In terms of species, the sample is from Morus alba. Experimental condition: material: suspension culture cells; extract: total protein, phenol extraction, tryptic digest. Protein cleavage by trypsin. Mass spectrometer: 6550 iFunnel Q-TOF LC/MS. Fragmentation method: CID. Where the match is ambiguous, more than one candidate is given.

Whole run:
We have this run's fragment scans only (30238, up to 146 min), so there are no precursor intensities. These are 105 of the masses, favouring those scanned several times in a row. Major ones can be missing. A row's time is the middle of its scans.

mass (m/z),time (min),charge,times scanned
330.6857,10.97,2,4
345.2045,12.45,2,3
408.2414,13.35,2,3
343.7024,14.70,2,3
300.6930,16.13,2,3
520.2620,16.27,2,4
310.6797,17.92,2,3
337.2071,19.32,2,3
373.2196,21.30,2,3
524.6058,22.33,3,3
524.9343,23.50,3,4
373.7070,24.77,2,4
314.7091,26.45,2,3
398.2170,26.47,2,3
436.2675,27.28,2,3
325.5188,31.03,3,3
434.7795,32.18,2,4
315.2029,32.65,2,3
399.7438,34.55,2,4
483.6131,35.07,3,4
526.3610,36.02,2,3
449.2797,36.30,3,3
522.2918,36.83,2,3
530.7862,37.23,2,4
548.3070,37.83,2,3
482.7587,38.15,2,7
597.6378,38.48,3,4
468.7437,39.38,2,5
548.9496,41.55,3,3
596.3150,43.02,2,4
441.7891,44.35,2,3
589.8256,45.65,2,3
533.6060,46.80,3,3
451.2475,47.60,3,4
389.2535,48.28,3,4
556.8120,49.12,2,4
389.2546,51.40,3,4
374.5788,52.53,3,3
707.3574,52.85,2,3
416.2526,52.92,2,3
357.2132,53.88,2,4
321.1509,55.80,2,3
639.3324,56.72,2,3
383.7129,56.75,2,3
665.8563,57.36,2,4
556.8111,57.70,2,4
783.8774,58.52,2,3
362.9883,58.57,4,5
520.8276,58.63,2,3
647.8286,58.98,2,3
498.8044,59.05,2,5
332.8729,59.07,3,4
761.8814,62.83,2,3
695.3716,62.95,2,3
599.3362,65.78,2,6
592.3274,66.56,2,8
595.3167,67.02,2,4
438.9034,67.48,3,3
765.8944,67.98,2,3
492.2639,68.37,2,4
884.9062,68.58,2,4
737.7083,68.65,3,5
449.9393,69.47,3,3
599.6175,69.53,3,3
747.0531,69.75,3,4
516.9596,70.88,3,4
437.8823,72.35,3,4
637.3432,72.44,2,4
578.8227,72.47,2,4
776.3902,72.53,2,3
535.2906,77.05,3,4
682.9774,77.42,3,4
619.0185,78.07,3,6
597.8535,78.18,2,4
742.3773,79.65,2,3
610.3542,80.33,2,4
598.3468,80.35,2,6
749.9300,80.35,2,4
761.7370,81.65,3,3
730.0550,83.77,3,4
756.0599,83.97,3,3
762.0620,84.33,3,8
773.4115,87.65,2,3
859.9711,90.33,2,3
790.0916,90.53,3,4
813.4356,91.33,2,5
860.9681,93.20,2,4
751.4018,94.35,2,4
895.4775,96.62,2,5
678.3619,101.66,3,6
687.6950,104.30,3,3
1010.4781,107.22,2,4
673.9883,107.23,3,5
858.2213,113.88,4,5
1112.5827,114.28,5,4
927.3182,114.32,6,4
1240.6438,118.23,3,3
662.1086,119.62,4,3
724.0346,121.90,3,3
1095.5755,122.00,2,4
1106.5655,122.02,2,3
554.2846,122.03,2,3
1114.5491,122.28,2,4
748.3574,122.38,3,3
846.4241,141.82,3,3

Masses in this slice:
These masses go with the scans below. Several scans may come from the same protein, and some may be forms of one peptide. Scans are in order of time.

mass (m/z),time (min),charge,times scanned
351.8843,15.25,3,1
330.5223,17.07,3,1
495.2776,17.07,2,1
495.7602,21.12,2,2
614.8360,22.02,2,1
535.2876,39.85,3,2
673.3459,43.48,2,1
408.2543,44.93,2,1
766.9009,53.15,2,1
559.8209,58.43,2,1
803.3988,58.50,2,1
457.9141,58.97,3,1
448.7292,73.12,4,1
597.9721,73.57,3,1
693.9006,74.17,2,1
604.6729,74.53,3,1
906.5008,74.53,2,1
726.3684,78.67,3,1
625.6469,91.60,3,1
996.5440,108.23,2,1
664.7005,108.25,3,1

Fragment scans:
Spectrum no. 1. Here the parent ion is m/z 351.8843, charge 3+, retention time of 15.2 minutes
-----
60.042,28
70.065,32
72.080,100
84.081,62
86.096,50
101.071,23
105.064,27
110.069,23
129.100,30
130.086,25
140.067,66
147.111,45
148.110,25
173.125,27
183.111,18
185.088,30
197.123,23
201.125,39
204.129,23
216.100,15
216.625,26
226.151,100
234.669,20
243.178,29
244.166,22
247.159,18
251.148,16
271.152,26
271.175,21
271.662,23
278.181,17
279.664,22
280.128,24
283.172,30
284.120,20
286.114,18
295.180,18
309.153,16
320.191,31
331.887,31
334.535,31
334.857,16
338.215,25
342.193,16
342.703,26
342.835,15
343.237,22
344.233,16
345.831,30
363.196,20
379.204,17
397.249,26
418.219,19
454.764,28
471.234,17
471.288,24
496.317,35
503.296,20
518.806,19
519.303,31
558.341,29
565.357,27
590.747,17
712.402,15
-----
Ions assigned: 72.080 is imm(V) | 226.151 is y2-H2O | 84.081 is imm(K-NH3) | 147.111 is y1 | 496.317 is b4 | 70.065 is imm(P) | 320.191 is y6-H2O++ | 129.100 is y1-H2O | 283.172 is b5-H2O++ | 565.357 is b5-H2O | 271.152 is y5-NH3++ | 397.249 is b3 | 130.086 is y1-NH3 | 471.288 is y4 | 101.071 is imm(Q) | 244.166 is y2 | 343.237 is y3 | 279.664 is y5++ | 251.148 is b2-H2O
Likeliest peptide: K(+43.01)PKVSQVPK
Reliability: likely, 65%
Other candidates: KPK(+43.01)VSQVPK, unlikely, 20%
Same sequence; the site is what is uncertain.
Source protein: CS domain-containing protein (L484_006823, W9RP37, Morus notabilis)

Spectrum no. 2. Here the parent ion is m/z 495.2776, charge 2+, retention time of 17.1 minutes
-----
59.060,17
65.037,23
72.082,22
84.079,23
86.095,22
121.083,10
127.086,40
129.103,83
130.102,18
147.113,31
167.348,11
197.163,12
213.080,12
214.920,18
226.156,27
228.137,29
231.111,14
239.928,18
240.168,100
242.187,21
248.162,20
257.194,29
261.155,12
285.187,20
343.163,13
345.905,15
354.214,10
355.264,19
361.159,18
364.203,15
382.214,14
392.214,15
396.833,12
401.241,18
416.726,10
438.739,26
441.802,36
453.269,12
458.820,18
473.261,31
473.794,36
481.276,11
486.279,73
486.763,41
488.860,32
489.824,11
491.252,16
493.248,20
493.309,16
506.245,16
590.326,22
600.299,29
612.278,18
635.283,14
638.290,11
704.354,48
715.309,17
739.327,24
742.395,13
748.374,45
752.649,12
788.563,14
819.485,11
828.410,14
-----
Ions assigned: 129.103 is y1-H2O | 486.279 is precursor-H2O++ | 748.374 is y6 | 486.763 is precursor-NH3++ | 147.113 is y1 | 438.739 is y7++ | 86.095 is imm(L/I) | 242.187 is b2 | 248.162 is y2 | 355.264 is b3 | 506.245 is y4 | 635.283 is y5 | 742.395 is b6
Likeliest peptide: IKIEEETK
Reliability: confident, 99%
Source protein: CS domain-containing protein (L484_006823, W9RP37, Morus notabilis)

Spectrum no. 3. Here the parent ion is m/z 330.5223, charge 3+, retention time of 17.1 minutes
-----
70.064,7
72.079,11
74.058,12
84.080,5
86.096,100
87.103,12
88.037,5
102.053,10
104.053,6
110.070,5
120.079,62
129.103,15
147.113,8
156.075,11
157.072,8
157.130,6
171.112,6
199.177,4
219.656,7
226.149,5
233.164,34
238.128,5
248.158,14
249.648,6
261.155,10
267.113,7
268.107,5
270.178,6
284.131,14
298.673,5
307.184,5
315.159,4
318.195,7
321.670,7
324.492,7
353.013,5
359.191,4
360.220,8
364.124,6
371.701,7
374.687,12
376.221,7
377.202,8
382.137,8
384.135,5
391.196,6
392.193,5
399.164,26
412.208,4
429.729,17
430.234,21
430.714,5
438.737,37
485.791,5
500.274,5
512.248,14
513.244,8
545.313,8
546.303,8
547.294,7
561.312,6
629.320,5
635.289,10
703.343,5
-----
Same neutral mass as scan 2, at another charge and at about the same time. Shared peaks include scan 2's y1, y2, y5 and y7++.
Ions assigned: 86.096 is imm(L/I) | 438.737 is y7++ | 429.729 is y7-H2O++ | 129.103 is y1-H2O | 248.158 is y2 | 374.687 is y6++ | 74.058 is imm(T) | 635.289 is y5 | 102.053 is imm(E) | 147.113 is y1 | 377.202 is y3 | 371.701 is b6++ | 298.673 is b5-NH3++ | 307.184 is b5++ | 500.274 is int(KIEE) | 84.080 is imm(K-NH3) | 359.191 is y3-H2O
Likeliest peptide: IKIEEETK
Reliability: confident, 99%
Source protein: CS domain-containing protein (L484_006823, W9RP37, Morus notabilis)

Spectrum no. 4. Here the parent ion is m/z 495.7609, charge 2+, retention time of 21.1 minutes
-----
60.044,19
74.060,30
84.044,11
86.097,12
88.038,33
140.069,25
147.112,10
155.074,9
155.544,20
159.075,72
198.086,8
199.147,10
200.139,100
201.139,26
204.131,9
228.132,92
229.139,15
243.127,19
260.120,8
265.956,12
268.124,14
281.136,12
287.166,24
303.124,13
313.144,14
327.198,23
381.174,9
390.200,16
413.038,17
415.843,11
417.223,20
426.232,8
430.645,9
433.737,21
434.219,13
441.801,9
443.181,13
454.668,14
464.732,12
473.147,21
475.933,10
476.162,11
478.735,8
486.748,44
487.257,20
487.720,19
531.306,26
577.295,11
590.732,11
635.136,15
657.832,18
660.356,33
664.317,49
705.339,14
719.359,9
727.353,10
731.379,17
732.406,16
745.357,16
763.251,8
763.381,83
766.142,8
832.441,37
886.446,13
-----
Ions assigned: 159.075 is b2 | 486.748 is precursor-H2O++ | 832.441 is y8 | 88.038 is imm(D) | 660.356 is y6 | 74.060 is imm(T) | 531.306 is y5 | 60.044 is a1 | 731.379 is y7 | 313.144 is b4-H2O | 886.446 is y9-NH3 | 86.097 is imm(L/I) | 84.044 is imm(E-H2O) | 147.112 is y1 | 204.131 is y2 | 260.120 is b3
Likeliest peptide: SATAEVIDGK
Reliability: probable, 85%
Source protein: Bifunctional protein FolD (L484_006559, W9RX84, Morus notabilis)

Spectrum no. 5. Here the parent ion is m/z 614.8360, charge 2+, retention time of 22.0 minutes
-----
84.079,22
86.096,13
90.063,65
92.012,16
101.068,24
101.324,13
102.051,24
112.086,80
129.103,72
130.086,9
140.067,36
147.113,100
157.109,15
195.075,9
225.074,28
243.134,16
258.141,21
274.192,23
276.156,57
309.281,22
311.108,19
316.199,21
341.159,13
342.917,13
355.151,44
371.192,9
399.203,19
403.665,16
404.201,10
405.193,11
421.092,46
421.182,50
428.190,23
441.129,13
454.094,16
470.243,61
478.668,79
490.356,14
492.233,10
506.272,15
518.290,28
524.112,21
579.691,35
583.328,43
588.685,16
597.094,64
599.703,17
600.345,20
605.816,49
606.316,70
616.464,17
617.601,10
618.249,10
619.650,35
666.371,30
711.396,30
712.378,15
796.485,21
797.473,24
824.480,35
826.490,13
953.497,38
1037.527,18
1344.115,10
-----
Ions assigned: 147.113 is y1 | 112.086 is imm(R-NH3) | 129.103 is y1-H2O | 606.316 is precursor-NH3++ | 470.243 is b4 | 276.156 is y2 | 583.328 is b5 | 824.480 is b7 | 711.396 is b6 | 518.290 is y4 | 258.141 is y2-H2O | 399.203 is b3 | 86.096 is imm(L/I) | 405.193 is y3 | 371.192 is int(QLE) | 130.086 is y1-NH3
Likeliest peptide: RQNAIQLEEK
Reliability: confident, 99%
Source protein: Clathrin light chain (L484_012108, W9RNL7, Morus notabilis)

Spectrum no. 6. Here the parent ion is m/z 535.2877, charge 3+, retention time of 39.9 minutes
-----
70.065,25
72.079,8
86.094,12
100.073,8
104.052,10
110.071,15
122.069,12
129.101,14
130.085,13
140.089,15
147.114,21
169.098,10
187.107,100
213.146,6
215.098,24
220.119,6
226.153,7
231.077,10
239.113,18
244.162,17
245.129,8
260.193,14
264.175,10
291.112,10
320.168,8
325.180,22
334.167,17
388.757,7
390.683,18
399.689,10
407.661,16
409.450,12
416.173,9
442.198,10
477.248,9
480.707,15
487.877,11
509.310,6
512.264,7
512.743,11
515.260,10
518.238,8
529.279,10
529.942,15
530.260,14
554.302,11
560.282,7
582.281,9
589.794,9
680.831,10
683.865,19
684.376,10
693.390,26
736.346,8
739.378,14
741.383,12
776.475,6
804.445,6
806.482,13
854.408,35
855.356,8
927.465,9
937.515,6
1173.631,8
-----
Ions assigned: 693.390 is y7 | 70.065 is imm(P) | 147.114 is y1 | 390.683 is b7-H2O++ | 239.113 is b2 | 334.167 is b6++ | 244.162 is y2 | 110.071 is imm(H) | 129.101 is y1-H2O | 806.482 is y8 | 130.085 is y1-NH3 | 86.094 is imm(L/I) | 529.279 is precursor-H2O+++ | 399.689 is b7++ | 104.052 is imm(M) | 226.153 is y2-H2O | 512.264 is b5-H2O | 509.310 is y5 | 937.515 is y9
Likeliest peptide: HTPPPHMIPSPPAPK
Reliability: confident, 99%
Source protein: Clathrin light chain (L484_012108, W9RNL7, Morus notabilis)

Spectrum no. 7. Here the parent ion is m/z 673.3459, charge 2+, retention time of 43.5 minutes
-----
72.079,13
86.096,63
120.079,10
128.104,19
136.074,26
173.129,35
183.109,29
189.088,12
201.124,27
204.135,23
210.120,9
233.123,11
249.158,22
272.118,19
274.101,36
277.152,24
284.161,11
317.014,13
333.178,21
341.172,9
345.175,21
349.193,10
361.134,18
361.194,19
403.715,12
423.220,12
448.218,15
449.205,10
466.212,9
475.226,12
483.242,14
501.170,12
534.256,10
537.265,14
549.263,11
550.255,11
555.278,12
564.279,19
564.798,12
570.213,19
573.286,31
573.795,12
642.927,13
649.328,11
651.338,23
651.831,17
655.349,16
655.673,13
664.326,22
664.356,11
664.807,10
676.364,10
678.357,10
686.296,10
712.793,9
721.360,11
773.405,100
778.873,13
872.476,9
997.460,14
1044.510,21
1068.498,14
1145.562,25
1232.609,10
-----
Ions assigned: none made
Likeliest peptide: unidentified

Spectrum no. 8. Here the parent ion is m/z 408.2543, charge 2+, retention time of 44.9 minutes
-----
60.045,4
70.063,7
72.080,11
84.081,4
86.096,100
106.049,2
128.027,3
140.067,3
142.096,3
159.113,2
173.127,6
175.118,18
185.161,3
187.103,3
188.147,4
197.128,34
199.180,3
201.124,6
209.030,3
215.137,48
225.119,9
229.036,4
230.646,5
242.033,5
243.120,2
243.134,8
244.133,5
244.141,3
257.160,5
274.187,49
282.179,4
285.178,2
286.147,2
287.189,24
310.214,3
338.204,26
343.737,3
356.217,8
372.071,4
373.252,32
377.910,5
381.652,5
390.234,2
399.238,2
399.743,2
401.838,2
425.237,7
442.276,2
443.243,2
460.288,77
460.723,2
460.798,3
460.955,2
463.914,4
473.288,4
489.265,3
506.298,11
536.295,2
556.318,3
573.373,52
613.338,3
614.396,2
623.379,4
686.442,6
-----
Ions assigned: 86.096 is imm(L/I) | 460.288 is y4 | 573.373 is y5 | 274.187 is y2 | 215.137 is a2 | 373.252 is y3 | 338.204 is b3-H2O | 287.189 is y5++ | 175.118 is y1 | 72.080 is imm(V) | 225.119 is b2-H2O | 243.134 is b2 | 356.217 is b3 | 425.237 is b4-H2O | 201.124 is int(LS) | 173.127 is int(LS-CO) | 230.646 is y4++ | 257.160 is y2-NH3 | 60.045 is imm(S) | 623.379 is b6-H2O | 442.276 is y4-H2O | 399.743 is precursor-NH3++ | 443.243 is b4
Likeliest peptide: EILSVVR
Reliability: confident, 99%
Source protein: CS domain-containing protein (L484_006823, W9RP37, Morus notabilis)

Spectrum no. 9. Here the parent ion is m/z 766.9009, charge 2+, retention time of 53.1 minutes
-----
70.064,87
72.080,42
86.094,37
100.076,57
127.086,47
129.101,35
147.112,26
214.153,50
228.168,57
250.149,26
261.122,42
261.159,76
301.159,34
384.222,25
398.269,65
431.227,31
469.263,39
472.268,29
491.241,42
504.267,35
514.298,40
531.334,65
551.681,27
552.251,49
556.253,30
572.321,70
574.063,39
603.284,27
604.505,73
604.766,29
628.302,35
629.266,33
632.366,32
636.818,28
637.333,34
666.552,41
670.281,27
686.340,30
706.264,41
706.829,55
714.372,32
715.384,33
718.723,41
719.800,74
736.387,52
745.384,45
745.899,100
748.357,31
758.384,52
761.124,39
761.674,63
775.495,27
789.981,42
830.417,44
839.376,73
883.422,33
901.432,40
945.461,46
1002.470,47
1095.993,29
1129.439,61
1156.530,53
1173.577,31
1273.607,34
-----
Ions assigned: 70.064 is imm(P) | 261.159 is b2 | 531.334 is b4 | 1156.530 is y10-NH3 | 758.384 is precursor-NH3++ | 1002.470 is y9 | 945.461 is y8 | 830.417 is y7 | 72.080 is imm(V) | 491.241 is y4 | 514.298 is b4-NH3 | 86.094 is imm(L/I) | 129.101 is y1-H2O | 628.302 is y11-NH3++ | 1173.577 is y10 | 686.340 is b6-NH3 | 636.818 is y11++ | 147.112 is y1
Likeliest peptide: FLVK(+43.01)GDPEIDTQK
Reliability: probable, 90%
Source protein: CS domain-containing protein (L484_006823, W9RP37, Morus notabilis)

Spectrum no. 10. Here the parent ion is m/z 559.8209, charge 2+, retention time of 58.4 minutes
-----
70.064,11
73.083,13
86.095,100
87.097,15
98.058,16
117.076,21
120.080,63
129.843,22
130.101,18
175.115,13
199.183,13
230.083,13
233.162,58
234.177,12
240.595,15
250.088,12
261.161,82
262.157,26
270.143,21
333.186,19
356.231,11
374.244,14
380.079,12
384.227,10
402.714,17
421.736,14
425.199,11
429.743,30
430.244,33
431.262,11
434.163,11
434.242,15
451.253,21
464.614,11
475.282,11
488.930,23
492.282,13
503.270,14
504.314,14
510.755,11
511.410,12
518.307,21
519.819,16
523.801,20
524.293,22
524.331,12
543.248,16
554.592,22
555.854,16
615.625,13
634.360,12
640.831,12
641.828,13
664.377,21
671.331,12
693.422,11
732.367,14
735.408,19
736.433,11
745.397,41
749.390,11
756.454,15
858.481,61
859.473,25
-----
Ions assigned: 86.095 is imm(L/I) | 261.161 is b2 | 120.080 is imm(F) | 858.481 is y8 | 233.162 is a2 | 745.397 is y7 | 429.743 is y8++ | 333.186 is y3 | 503.270 is y9++ | 374.244 is b3 | 431.262 is b4 | 356.231 is b3-H2O
Likeliest peptide: LFLGNLQASR
Reliability: confident, 98%
Source protein: GDP-mannose 4,6-dehydratase (L484_026704, W9SD17, Morus notabilis)

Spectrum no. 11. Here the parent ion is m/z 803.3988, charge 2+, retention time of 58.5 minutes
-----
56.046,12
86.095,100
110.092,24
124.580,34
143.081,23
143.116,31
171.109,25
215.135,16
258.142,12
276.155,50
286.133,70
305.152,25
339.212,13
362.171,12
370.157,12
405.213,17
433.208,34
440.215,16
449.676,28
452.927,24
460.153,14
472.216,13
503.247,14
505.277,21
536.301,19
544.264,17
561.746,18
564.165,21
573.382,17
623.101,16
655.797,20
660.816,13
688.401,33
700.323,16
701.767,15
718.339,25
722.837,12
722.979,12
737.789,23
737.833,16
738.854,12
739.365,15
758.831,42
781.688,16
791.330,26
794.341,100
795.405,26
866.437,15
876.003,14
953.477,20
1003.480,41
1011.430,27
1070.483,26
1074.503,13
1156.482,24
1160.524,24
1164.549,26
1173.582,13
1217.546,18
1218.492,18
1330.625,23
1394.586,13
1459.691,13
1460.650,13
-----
Ions assigned: 86.095 is imm(L/I) | 286.133 is b3 | 276.155 is y2 | 1003.480 is y8 | 433.208 is b4 | 143.116 is a2 | 1070.483 is b10 | 171.109 is b2 | 718.339 is y12++ | 1330.625 is b12 | 536.301 is y4 | 1217.546 is b11 | 405.213 is a4 | 866.437 is y7 | 1173.582 is y10 | 1074.503 is y9 | 660.816 is y11++ | 1459.691 is b13 | 362.171 is int(VDF) | 258.142 is a3
Likeliest peptide: AVDFVAHQSDFLEK
Reliability: confident, 99%
Source protein: CS domain-containing protein (L484_006823, W9RP37, Morus notabilis)

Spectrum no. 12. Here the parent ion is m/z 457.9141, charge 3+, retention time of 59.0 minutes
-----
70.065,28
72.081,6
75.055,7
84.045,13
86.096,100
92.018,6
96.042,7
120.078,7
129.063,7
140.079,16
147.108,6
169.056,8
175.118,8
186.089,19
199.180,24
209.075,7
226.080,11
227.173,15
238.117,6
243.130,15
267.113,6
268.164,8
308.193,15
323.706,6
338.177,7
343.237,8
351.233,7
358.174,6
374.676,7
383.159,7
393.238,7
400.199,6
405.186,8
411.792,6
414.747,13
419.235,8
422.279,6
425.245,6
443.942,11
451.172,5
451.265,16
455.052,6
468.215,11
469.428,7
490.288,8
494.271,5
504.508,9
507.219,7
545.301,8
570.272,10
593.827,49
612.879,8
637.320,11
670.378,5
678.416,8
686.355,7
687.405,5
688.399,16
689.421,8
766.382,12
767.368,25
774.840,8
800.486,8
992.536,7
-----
Ions assigned: 86.096 is imm(L/I) | 593.827 is y10++ | 70.065 is imm(P) | 186.089 is b2 | 451.265 is y3 | 84.045 is imm(E-H2O) | 766.382 is y6 | 637.320 is y5 | 545.301 is y9++ | 175.118 is y1 | 992.536 is y8 | 338.177 is y2
Likeliest peptide: GQPPIIEGELYR
Reliability: confident, 99%
Source protein: CS domain-containing protein (L484_006823, W9RP37, Morus notabilis)

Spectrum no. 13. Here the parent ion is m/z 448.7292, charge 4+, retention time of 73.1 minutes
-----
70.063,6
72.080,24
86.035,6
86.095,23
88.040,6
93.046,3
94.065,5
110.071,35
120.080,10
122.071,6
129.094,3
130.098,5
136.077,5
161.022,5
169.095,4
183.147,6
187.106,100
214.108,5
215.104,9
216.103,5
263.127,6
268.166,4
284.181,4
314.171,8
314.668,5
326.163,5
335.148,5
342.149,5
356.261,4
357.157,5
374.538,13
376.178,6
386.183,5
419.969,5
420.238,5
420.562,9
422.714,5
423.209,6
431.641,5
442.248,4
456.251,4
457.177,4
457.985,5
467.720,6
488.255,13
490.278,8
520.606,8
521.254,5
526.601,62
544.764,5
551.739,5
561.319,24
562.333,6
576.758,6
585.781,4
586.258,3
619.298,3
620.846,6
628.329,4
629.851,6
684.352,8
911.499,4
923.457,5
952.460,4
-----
Ions assigned: 187.106 is a2 | 526.601 is y14+++ | 110.071 is imm(H) | 561.319 is y10++ | 72.080 is imm(V) | 86.095 is imm(L/I) | 488.255 is y13+++ | 120.080 is imm(F) | 215.104 is b2 | 684.352 is y6 | 314.171 is y5++ | 490.278 is y4 | 70.063 is imm(P) | 629.851 is y11++ | 88.040 is a1 | 420.238 is y11+++ | 911.499 is y8 | 456.251 is y8++
Likeliest peptide: DVDGFHPLNIGHLAMR
Reliability: confident, 99%
Source protein: Bifunctional protein FolD (L484_006559, W9RX84, Morus notabilis)

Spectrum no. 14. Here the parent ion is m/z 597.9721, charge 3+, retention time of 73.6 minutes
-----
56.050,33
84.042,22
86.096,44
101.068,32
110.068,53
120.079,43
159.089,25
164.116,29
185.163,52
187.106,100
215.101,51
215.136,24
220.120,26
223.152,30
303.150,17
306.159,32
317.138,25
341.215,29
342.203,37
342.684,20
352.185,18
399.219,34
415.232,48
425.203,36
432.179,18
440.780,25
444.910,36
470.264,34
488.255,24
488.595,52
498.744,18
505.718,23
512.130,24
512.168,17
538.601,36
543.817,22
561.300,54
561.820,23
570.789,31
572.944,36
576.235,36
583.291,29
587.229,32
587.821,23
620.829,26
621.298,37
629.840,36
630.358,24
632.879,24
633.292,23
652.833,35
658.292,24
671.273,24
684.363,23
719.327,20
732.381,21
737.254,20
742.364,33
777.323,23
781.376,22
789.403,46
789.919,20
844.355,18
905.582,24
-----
The same neutral mass as scan 13, at another charge and at about the same time. Shared peaks include scan 13's b2, y6 and y11++.
Ions assigned: 187.106 is a2 | 215.101 is b2 | 789.403 is y14++ | 86.096 is imm(L/I) | 120.079 is imm(F) | 629.840 is y11++ | 399.219 is y7++ | 306.159 is y2 | 583.291 is b11++ | 671.273 is b6 | 684.363 is y6 | 342.684 is y6++
Likeliest peptide: DVDGFHPLNIGHLAMR
Reliability: probable, 90%
Source protein: Bifunctional protein FolD (L484_006559, W9RX84, Morus notabilis)

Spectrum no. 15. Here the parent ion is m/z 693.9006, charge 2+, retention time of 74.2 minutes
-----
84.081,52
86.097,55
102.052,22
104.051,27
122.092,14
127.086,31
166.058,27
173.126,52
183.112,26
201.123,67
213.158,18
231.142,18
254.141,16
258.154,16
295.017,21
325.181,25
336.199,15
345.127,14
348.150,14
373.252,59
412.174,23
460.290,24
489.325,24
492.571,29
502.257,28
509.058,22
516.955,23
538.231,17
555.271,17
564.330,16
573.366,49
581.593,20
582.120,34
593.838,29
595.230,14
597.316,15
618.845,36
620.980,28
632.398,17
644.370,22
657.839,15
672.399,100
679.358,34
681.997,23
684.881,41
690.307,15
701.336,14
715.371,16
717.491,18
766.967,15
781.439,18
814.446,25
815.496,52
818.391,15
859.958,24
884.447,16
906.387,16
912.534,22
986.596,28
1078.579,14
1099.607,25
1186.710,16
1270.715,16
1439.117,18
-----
Against scan 8, the neutral mass is about 571.29 Da heavier. Shared peaks include that scan's y3, y4 and y5. Shifted by that mass: that scan's b2 to 814.446 (b7 here).
Ions assigned: 201.123 is b2 | 373.252 is y3 | 86.097 is imm(L/I) | 173.126 is a2 | 815.496 is y7 | 573.366 is y5 | 593.838 is y10++ | 986.596 is y8 | 183.112 is b2-H2O | 814.446 is b7 | 460.290 is y4 | 644.370 is y11++ | 555.271 is b5-NH3 | 1270.715 is y11-NH3 | 701.336 is b6
Likeliest peptide: VTAEK(+43.01)EILSVVR
Reliability: probable, 90%
Source protein: CS domain-containing protein (L484_006823, W9RP37, Morus notabilis)

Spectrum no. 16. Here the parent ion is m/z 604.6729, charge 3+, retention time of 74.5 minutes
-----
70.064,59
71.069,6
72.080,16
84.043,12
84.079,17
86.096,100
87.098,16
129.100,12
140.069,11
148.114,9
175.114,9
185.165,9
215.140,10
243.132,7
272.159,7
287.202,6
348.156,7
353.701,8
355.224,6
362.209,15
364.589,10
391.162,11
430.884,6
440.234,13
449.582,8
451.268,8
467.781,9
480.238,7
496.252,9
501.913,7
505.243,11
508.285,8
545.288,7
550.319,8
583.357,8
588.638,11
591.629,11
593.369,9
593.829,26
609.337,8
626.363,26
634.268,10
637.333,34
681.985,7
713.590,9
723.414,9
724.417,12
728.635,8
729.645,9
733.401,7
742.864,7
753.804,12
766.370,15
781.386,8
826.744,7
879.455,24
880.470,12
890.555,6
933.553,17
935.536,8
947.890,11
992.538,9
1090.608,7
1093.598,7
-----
Ions assigned: 86.096 is imm(L/I) | 70.064 is imm(P) | 637.333 is y5 | 593.829 is y10++ | 626.363 is b6 | 879.455 is y7 | 933.553 is b9 | 87.098 is imm(L/I) iso1 | 72.080 is imm(V) | 766.370 is y6 | 362.209 is b7++ | 440.234 is y7++ | 215.140 is int(IE-CO) | 723.414 is b7 | 992.538 is y8 | 609.337 is b6-NH3 | 353.701 is b7-NH3++ | 451.268 is y3 | 243.132 is int(IE)
Likeliest peptide: (+43.01)-VGLKGQPPIIEGELYR
Reliability: unlikely, 25%
Other candidates: VGLK(+43.01)GQPPIIEGELYR, unlikely, 10%
Same sequence; the site is what is uncertain.
Source protein: CS domain-containing protein (L484_006823, W9RP37, Morus notabilis), if the peptide is right

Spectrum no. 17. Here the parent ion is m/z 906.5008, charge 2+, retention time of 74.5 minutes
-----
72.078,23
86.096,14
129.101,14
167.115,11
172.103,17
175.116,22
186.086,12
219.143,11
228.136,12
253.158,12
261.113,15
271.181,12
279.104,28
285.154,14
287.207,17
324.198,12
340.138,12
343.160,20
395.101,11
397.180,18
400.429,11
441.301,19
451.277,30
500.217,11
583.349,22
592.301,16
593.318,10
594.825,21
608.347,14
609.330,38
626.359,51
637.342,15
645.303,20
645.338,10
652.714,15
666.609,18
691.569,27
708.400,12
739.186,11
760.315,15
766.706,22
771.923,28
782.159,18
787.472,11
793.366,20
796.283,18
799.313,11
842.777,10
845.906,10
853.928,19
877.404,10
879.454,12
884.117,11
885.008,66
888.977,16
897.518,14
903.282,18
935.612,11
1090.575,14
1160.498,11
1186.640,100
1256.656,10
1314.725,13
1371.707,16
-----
Ions assigned: 1186.640 is y10 | 626.359 is b6 | 609.330 is b6-NH3 | 771.923 is y13++ | 72.078 is imm(V) | 175.116 is y1 | 1371.707 is y12 | 637.342 is y5 | 608.347 is b6-H2O | 129.101 is a2 | 86.096 is imm(L/I) | 1314.725 is y11 | 879.454 is y7
Likeliest peptide: VGLK(+43.01)GQPPIIEGELYR
Reliability: unlikely, 30%
Other candidates: (+43.01)-VGLKGQPPIIEGELYR, unlikely, 5%
Same sequence; the site is what is uncertain.
Source protein: CS domain-containing protein (L484_006823, W9RP37, Morus notabilis), if the peptide is right

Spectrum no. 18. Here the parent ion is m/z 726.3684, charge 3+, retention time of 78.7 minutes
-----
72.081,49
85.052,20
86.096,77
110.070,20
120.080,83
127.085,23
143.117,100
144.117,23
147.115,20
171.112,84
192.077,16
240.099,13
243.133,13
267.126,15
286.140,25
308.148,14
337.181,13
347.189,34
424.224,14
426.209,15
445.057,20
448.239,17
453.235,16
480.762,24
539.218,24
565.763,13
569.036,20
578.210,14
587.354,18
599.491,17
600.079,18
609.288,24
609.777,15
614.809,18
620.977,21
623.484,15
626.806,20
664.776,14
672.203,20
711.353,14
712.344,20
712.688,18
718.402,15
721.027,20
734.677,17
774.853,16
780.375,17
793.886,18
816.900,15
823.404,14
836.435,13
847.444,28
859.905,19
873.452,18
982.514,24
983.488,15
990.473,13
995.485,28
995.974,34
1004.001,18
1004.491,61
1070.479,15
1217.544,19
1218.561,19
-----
Against scan 11, this peptide measures about 571.30 Da heavier. Recurring here: that scan's b2, b3, b10 and b11. Shifted by that mass, divided by the ion's charge: scan 11's y2 to 847.444 (y7 here), y12++ to 1004.001 (y17++ here).
Ions assigned: 143.117 is a2 | 171.112 is b2 | 120.080 is imm(F) | 86.096 is imm(L/I) | 72.081 is imm(V) | 347.189 is y3 | 995.485 is y17-NH3++ | 847.444 is y7 | 286.140 is b3 | 609.288 is b11++ | 480.762 is y8++ | 110.070 is imm(H) | 147.115 is y1 | 1217.544 is b11 | 1004.001 is y17++ | 448.239 is y4 | 426.209 is b8-NH3++ | 718.402 is y6 | 1070.479 is b10 | 823.404 is y14++ | 424.224 is y7++ | 243.133 is int(LE)
Likeliest peptide: AVDFVAHQSDFLEK(+43.01)VTAEK
Reliability: probable, 90%
Source protein: CS domain-containing protein (L484_006823, W9RP37, Morus notabilis)

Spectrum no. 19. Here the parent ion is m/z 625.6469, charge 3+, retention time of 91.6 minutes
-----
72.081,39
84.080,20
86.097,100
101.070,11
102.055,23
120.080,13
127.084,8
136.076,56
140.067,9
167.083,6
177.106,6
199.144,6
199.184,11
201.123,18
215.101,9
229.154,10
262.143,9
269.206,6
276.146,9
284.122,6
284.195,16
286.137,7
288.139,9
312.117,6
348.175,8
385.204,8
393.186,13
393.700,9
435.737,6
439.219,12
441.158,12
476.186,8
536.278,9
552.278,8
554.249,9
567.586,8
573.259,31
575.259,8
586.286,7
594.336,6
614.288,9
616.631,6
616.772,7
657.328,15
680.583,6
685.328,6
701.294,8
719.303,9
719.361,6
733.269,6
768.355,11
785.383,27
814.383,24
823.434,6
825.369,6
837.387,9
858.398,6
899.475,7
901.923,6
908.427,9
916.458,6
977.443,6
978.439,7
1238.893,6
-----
Ions assigned: 86.097 is imm(L/I) | 136.076 is imm(Y) | 785.383 is y6 | 814.383 is b7 | 102.055 is imm(E) | 84.080 is imm(K-NH3) | 657.328 is y5 | 120.080 is imm(F) | 439.219 is y3 | 101.070 is imm(Q) | 199.184 is a2 | 768.355 is y6-NH3 | 586.286 is y4 | 685.328 is b6 | 977.443 is b8
Likeliest peptide: IIEEAEEYIQAFYEK
Reliability: probable, 90%
Source protein: Clathrin light chain (L484_012108, W9RNL7, Morus notabilis)

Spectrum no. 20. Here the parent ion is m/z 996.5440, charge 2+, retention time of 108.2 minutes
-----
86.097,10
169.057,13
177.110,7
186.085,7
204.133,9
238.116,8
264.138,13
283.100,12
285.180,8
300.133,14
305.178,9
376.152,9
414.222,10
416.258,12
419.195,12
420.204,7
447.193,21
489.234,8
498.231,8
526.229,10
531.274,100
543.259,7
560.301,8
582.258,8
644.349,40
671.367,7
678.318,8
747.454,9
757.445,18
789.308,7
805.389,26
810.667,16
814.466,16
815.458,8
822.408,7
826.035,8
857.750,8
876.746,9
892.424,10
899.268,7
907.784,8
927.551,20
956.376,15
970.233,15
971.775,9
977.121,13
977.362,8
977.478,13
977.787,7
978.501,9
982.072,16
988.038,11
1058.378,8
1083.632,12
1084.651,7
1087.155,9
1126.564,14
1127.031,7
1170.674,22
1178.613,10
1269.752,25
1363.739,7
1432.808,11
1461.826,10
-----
Ions assigned: 531.274 is y5 | 644.349 is y6 | 805.389 is b7-NH3 | 1269.752 is y13 | 1170.674 is y12 | 447.193 is b4 | 927.551 is y9 | 757.445 is y7 | 814.466 is y8 | 300.133 is b3 | 169.057 is b2-NH3 | 1083.632 is y11 | 283.100 is b3-NH3 | 988.038 is precursor-NH3++ | 1432.808 is y14 | 892.424 is b8-NH3 | 1461.826 is b14 | 1178.613 is b11 | 86.097 is imm(L/I) | 305.178 is y3 | 204.133 is y2 | 822.408 is b7 | 186.085 is b2 | 543.259 is b5-NH3
Likeliest peptide: ANNFLYVSGVLGLIPETGK
Reliability: confident, 99%
Source protein: Uncharacterized protein (L484_017847, W9R0G1, Morus notabilis)

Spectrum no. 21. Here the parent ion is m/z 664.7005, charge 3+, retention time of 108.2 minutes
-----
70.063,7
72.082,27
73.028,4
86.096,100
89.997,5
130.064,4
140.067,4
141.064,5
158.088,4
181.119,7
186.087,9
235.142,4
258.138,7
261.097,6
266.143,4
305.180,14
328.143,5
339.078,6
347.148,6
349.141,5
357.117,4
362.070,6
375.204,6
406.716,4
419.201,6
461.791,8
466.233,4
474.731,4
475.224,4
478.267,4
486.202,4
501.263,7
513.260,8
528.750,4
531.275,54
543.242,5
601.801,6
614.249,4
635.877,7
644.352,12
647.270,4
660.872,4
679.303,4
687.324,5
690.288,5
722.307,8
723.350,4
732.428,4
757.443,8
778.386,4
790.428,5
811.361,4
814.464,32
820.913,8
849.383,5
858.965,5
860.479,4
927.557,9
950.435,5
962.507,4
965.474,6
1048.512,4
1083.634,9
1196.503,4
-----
The same neutral mass as scan 20, in a different charge state and at about the same time. The peaks in common include that scan's b2, y3, y5, y6, y7, y8, y9 and y11.
Ions assigned: 86.096 is imm(L/I) | 531.275 is y5 | 814.464 is y8 | 72.082 is imm(V) | 305.180 is y3 | 644.352 is y6 | 186.087 is b2 | 927.557 is y9 | 1083.634 is y11 | 757.443 is y7 | 513.260 is y5-H2O | 70.063 is imm(P) | 375.204 is int(NFL) | 1048.512 is b10-NH3 | 266.143 is y5++ | 723.350 is b6
Likeliest peptide: ANNFLYVSGVLGLIPETGK
Reliability: confident, 99%
Source protein: Uncharacterized protein (L484_017847, W9R0G1, Morus notabilis)

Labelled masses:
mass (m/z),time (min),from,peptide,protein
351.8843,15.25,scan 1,K(+43.01)PKVSQVPK (site uncertain),CS domain-containing protein (W9RP37)
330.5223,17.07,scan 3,IKIEEETK,CS domain-containing protein (W9RP37)
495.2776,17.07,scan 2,IKIEEETK,CS domain-containing protein (W9RP37)
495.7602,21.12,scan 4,SATAEVIDGK,Bifunctional protein FolD (W9RX84)
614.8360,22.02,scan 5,RQNAIQLEEK,Clathrin light chain (W9RNL7)
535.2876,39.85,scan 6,HTPPPHMIPSPPAPK,Clathrin light chain (W9RNL7)
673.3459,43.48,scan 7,no label,-
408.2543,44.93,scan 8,EILSVVR,CS domain-containing protein (W9RP37)
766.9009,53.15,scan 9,FLVK(+43.01)GDPEIDTQK,CS domain-containing protein (W9RP37)
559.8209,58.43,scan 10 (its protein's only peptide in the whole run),LFLGNLQASR,"GDP-mannose 4,6-dehydratase (W9SD17) (rests on one peptide)"
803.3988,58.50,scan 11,AVDFVAHQSDFLEK,CS domain-containing protein (W9RP37)
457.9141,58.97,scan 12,GQPPIIEGELYR,CS domain-containing protein (W9RP37)
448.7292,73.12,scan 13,DVDGFHPLNIGHLAMR,Bifunctional protein FolD (W9RX84)
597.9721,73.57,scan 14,DVDGFHPLNIGHLAMR,Bifunctional protein FolD (W9RX84)
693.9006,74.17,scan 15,VTAEK(+43.01)EILSVVR,CS domain-containing protein (W9RP37)
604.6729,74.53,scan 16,(+43.01)-VGLKGQPPIIEGELYR (only a guess),"CS domain-containing protein (W9RP37), if the peptide is right"
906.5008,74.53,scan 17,VGLK(+43.01)GQPPIIEGELYR (only a guess),"CS domain-containing protein (W9RP37), if the peptide is right"
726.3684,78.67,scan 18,AVDFVAHQSDFLEK(+43.01)VTAEK,CS domain-containing protein (W9RP37)
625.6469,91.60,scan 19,IIEEAEEYIQAFYEK,Clathrin light chain (W9RNL7)
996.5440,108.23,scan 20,ANNFLYVSGVLGLIPETGK,Uncharacterized protein (W9R0G1)
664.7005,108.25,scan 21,ANNFLYVSGVLGLIPETGK,Uncharacterized protein (W9R0G1)

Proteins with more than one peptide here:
- Scans 1, 2, 3, 8, 9, 11, 12, 15 and 18: 8 peptides of CS domain-containing protein (L484_006823, W9RP37, Morus notabilis). These scans cover residues 45-70, 83-90, 110-118, 192-203 and 235-247 of its 310 residues. Scans 16 and 17 may belong here too.
- Scans 4, 13 and 14: 2 peptides of Bifunctional protein FolD (L484_006559, W9RX84, Morus notabilis). These scans cover residues 75-84 and 194-209 of its 369 residues.
- Scans 5, 6 and 19: 3 peptides of Clathrin light chain (L484_012108, W9RNL7, Morus notabilis). These scans cover residues 131-140, 151-165 and 255-269 of its 322 residues.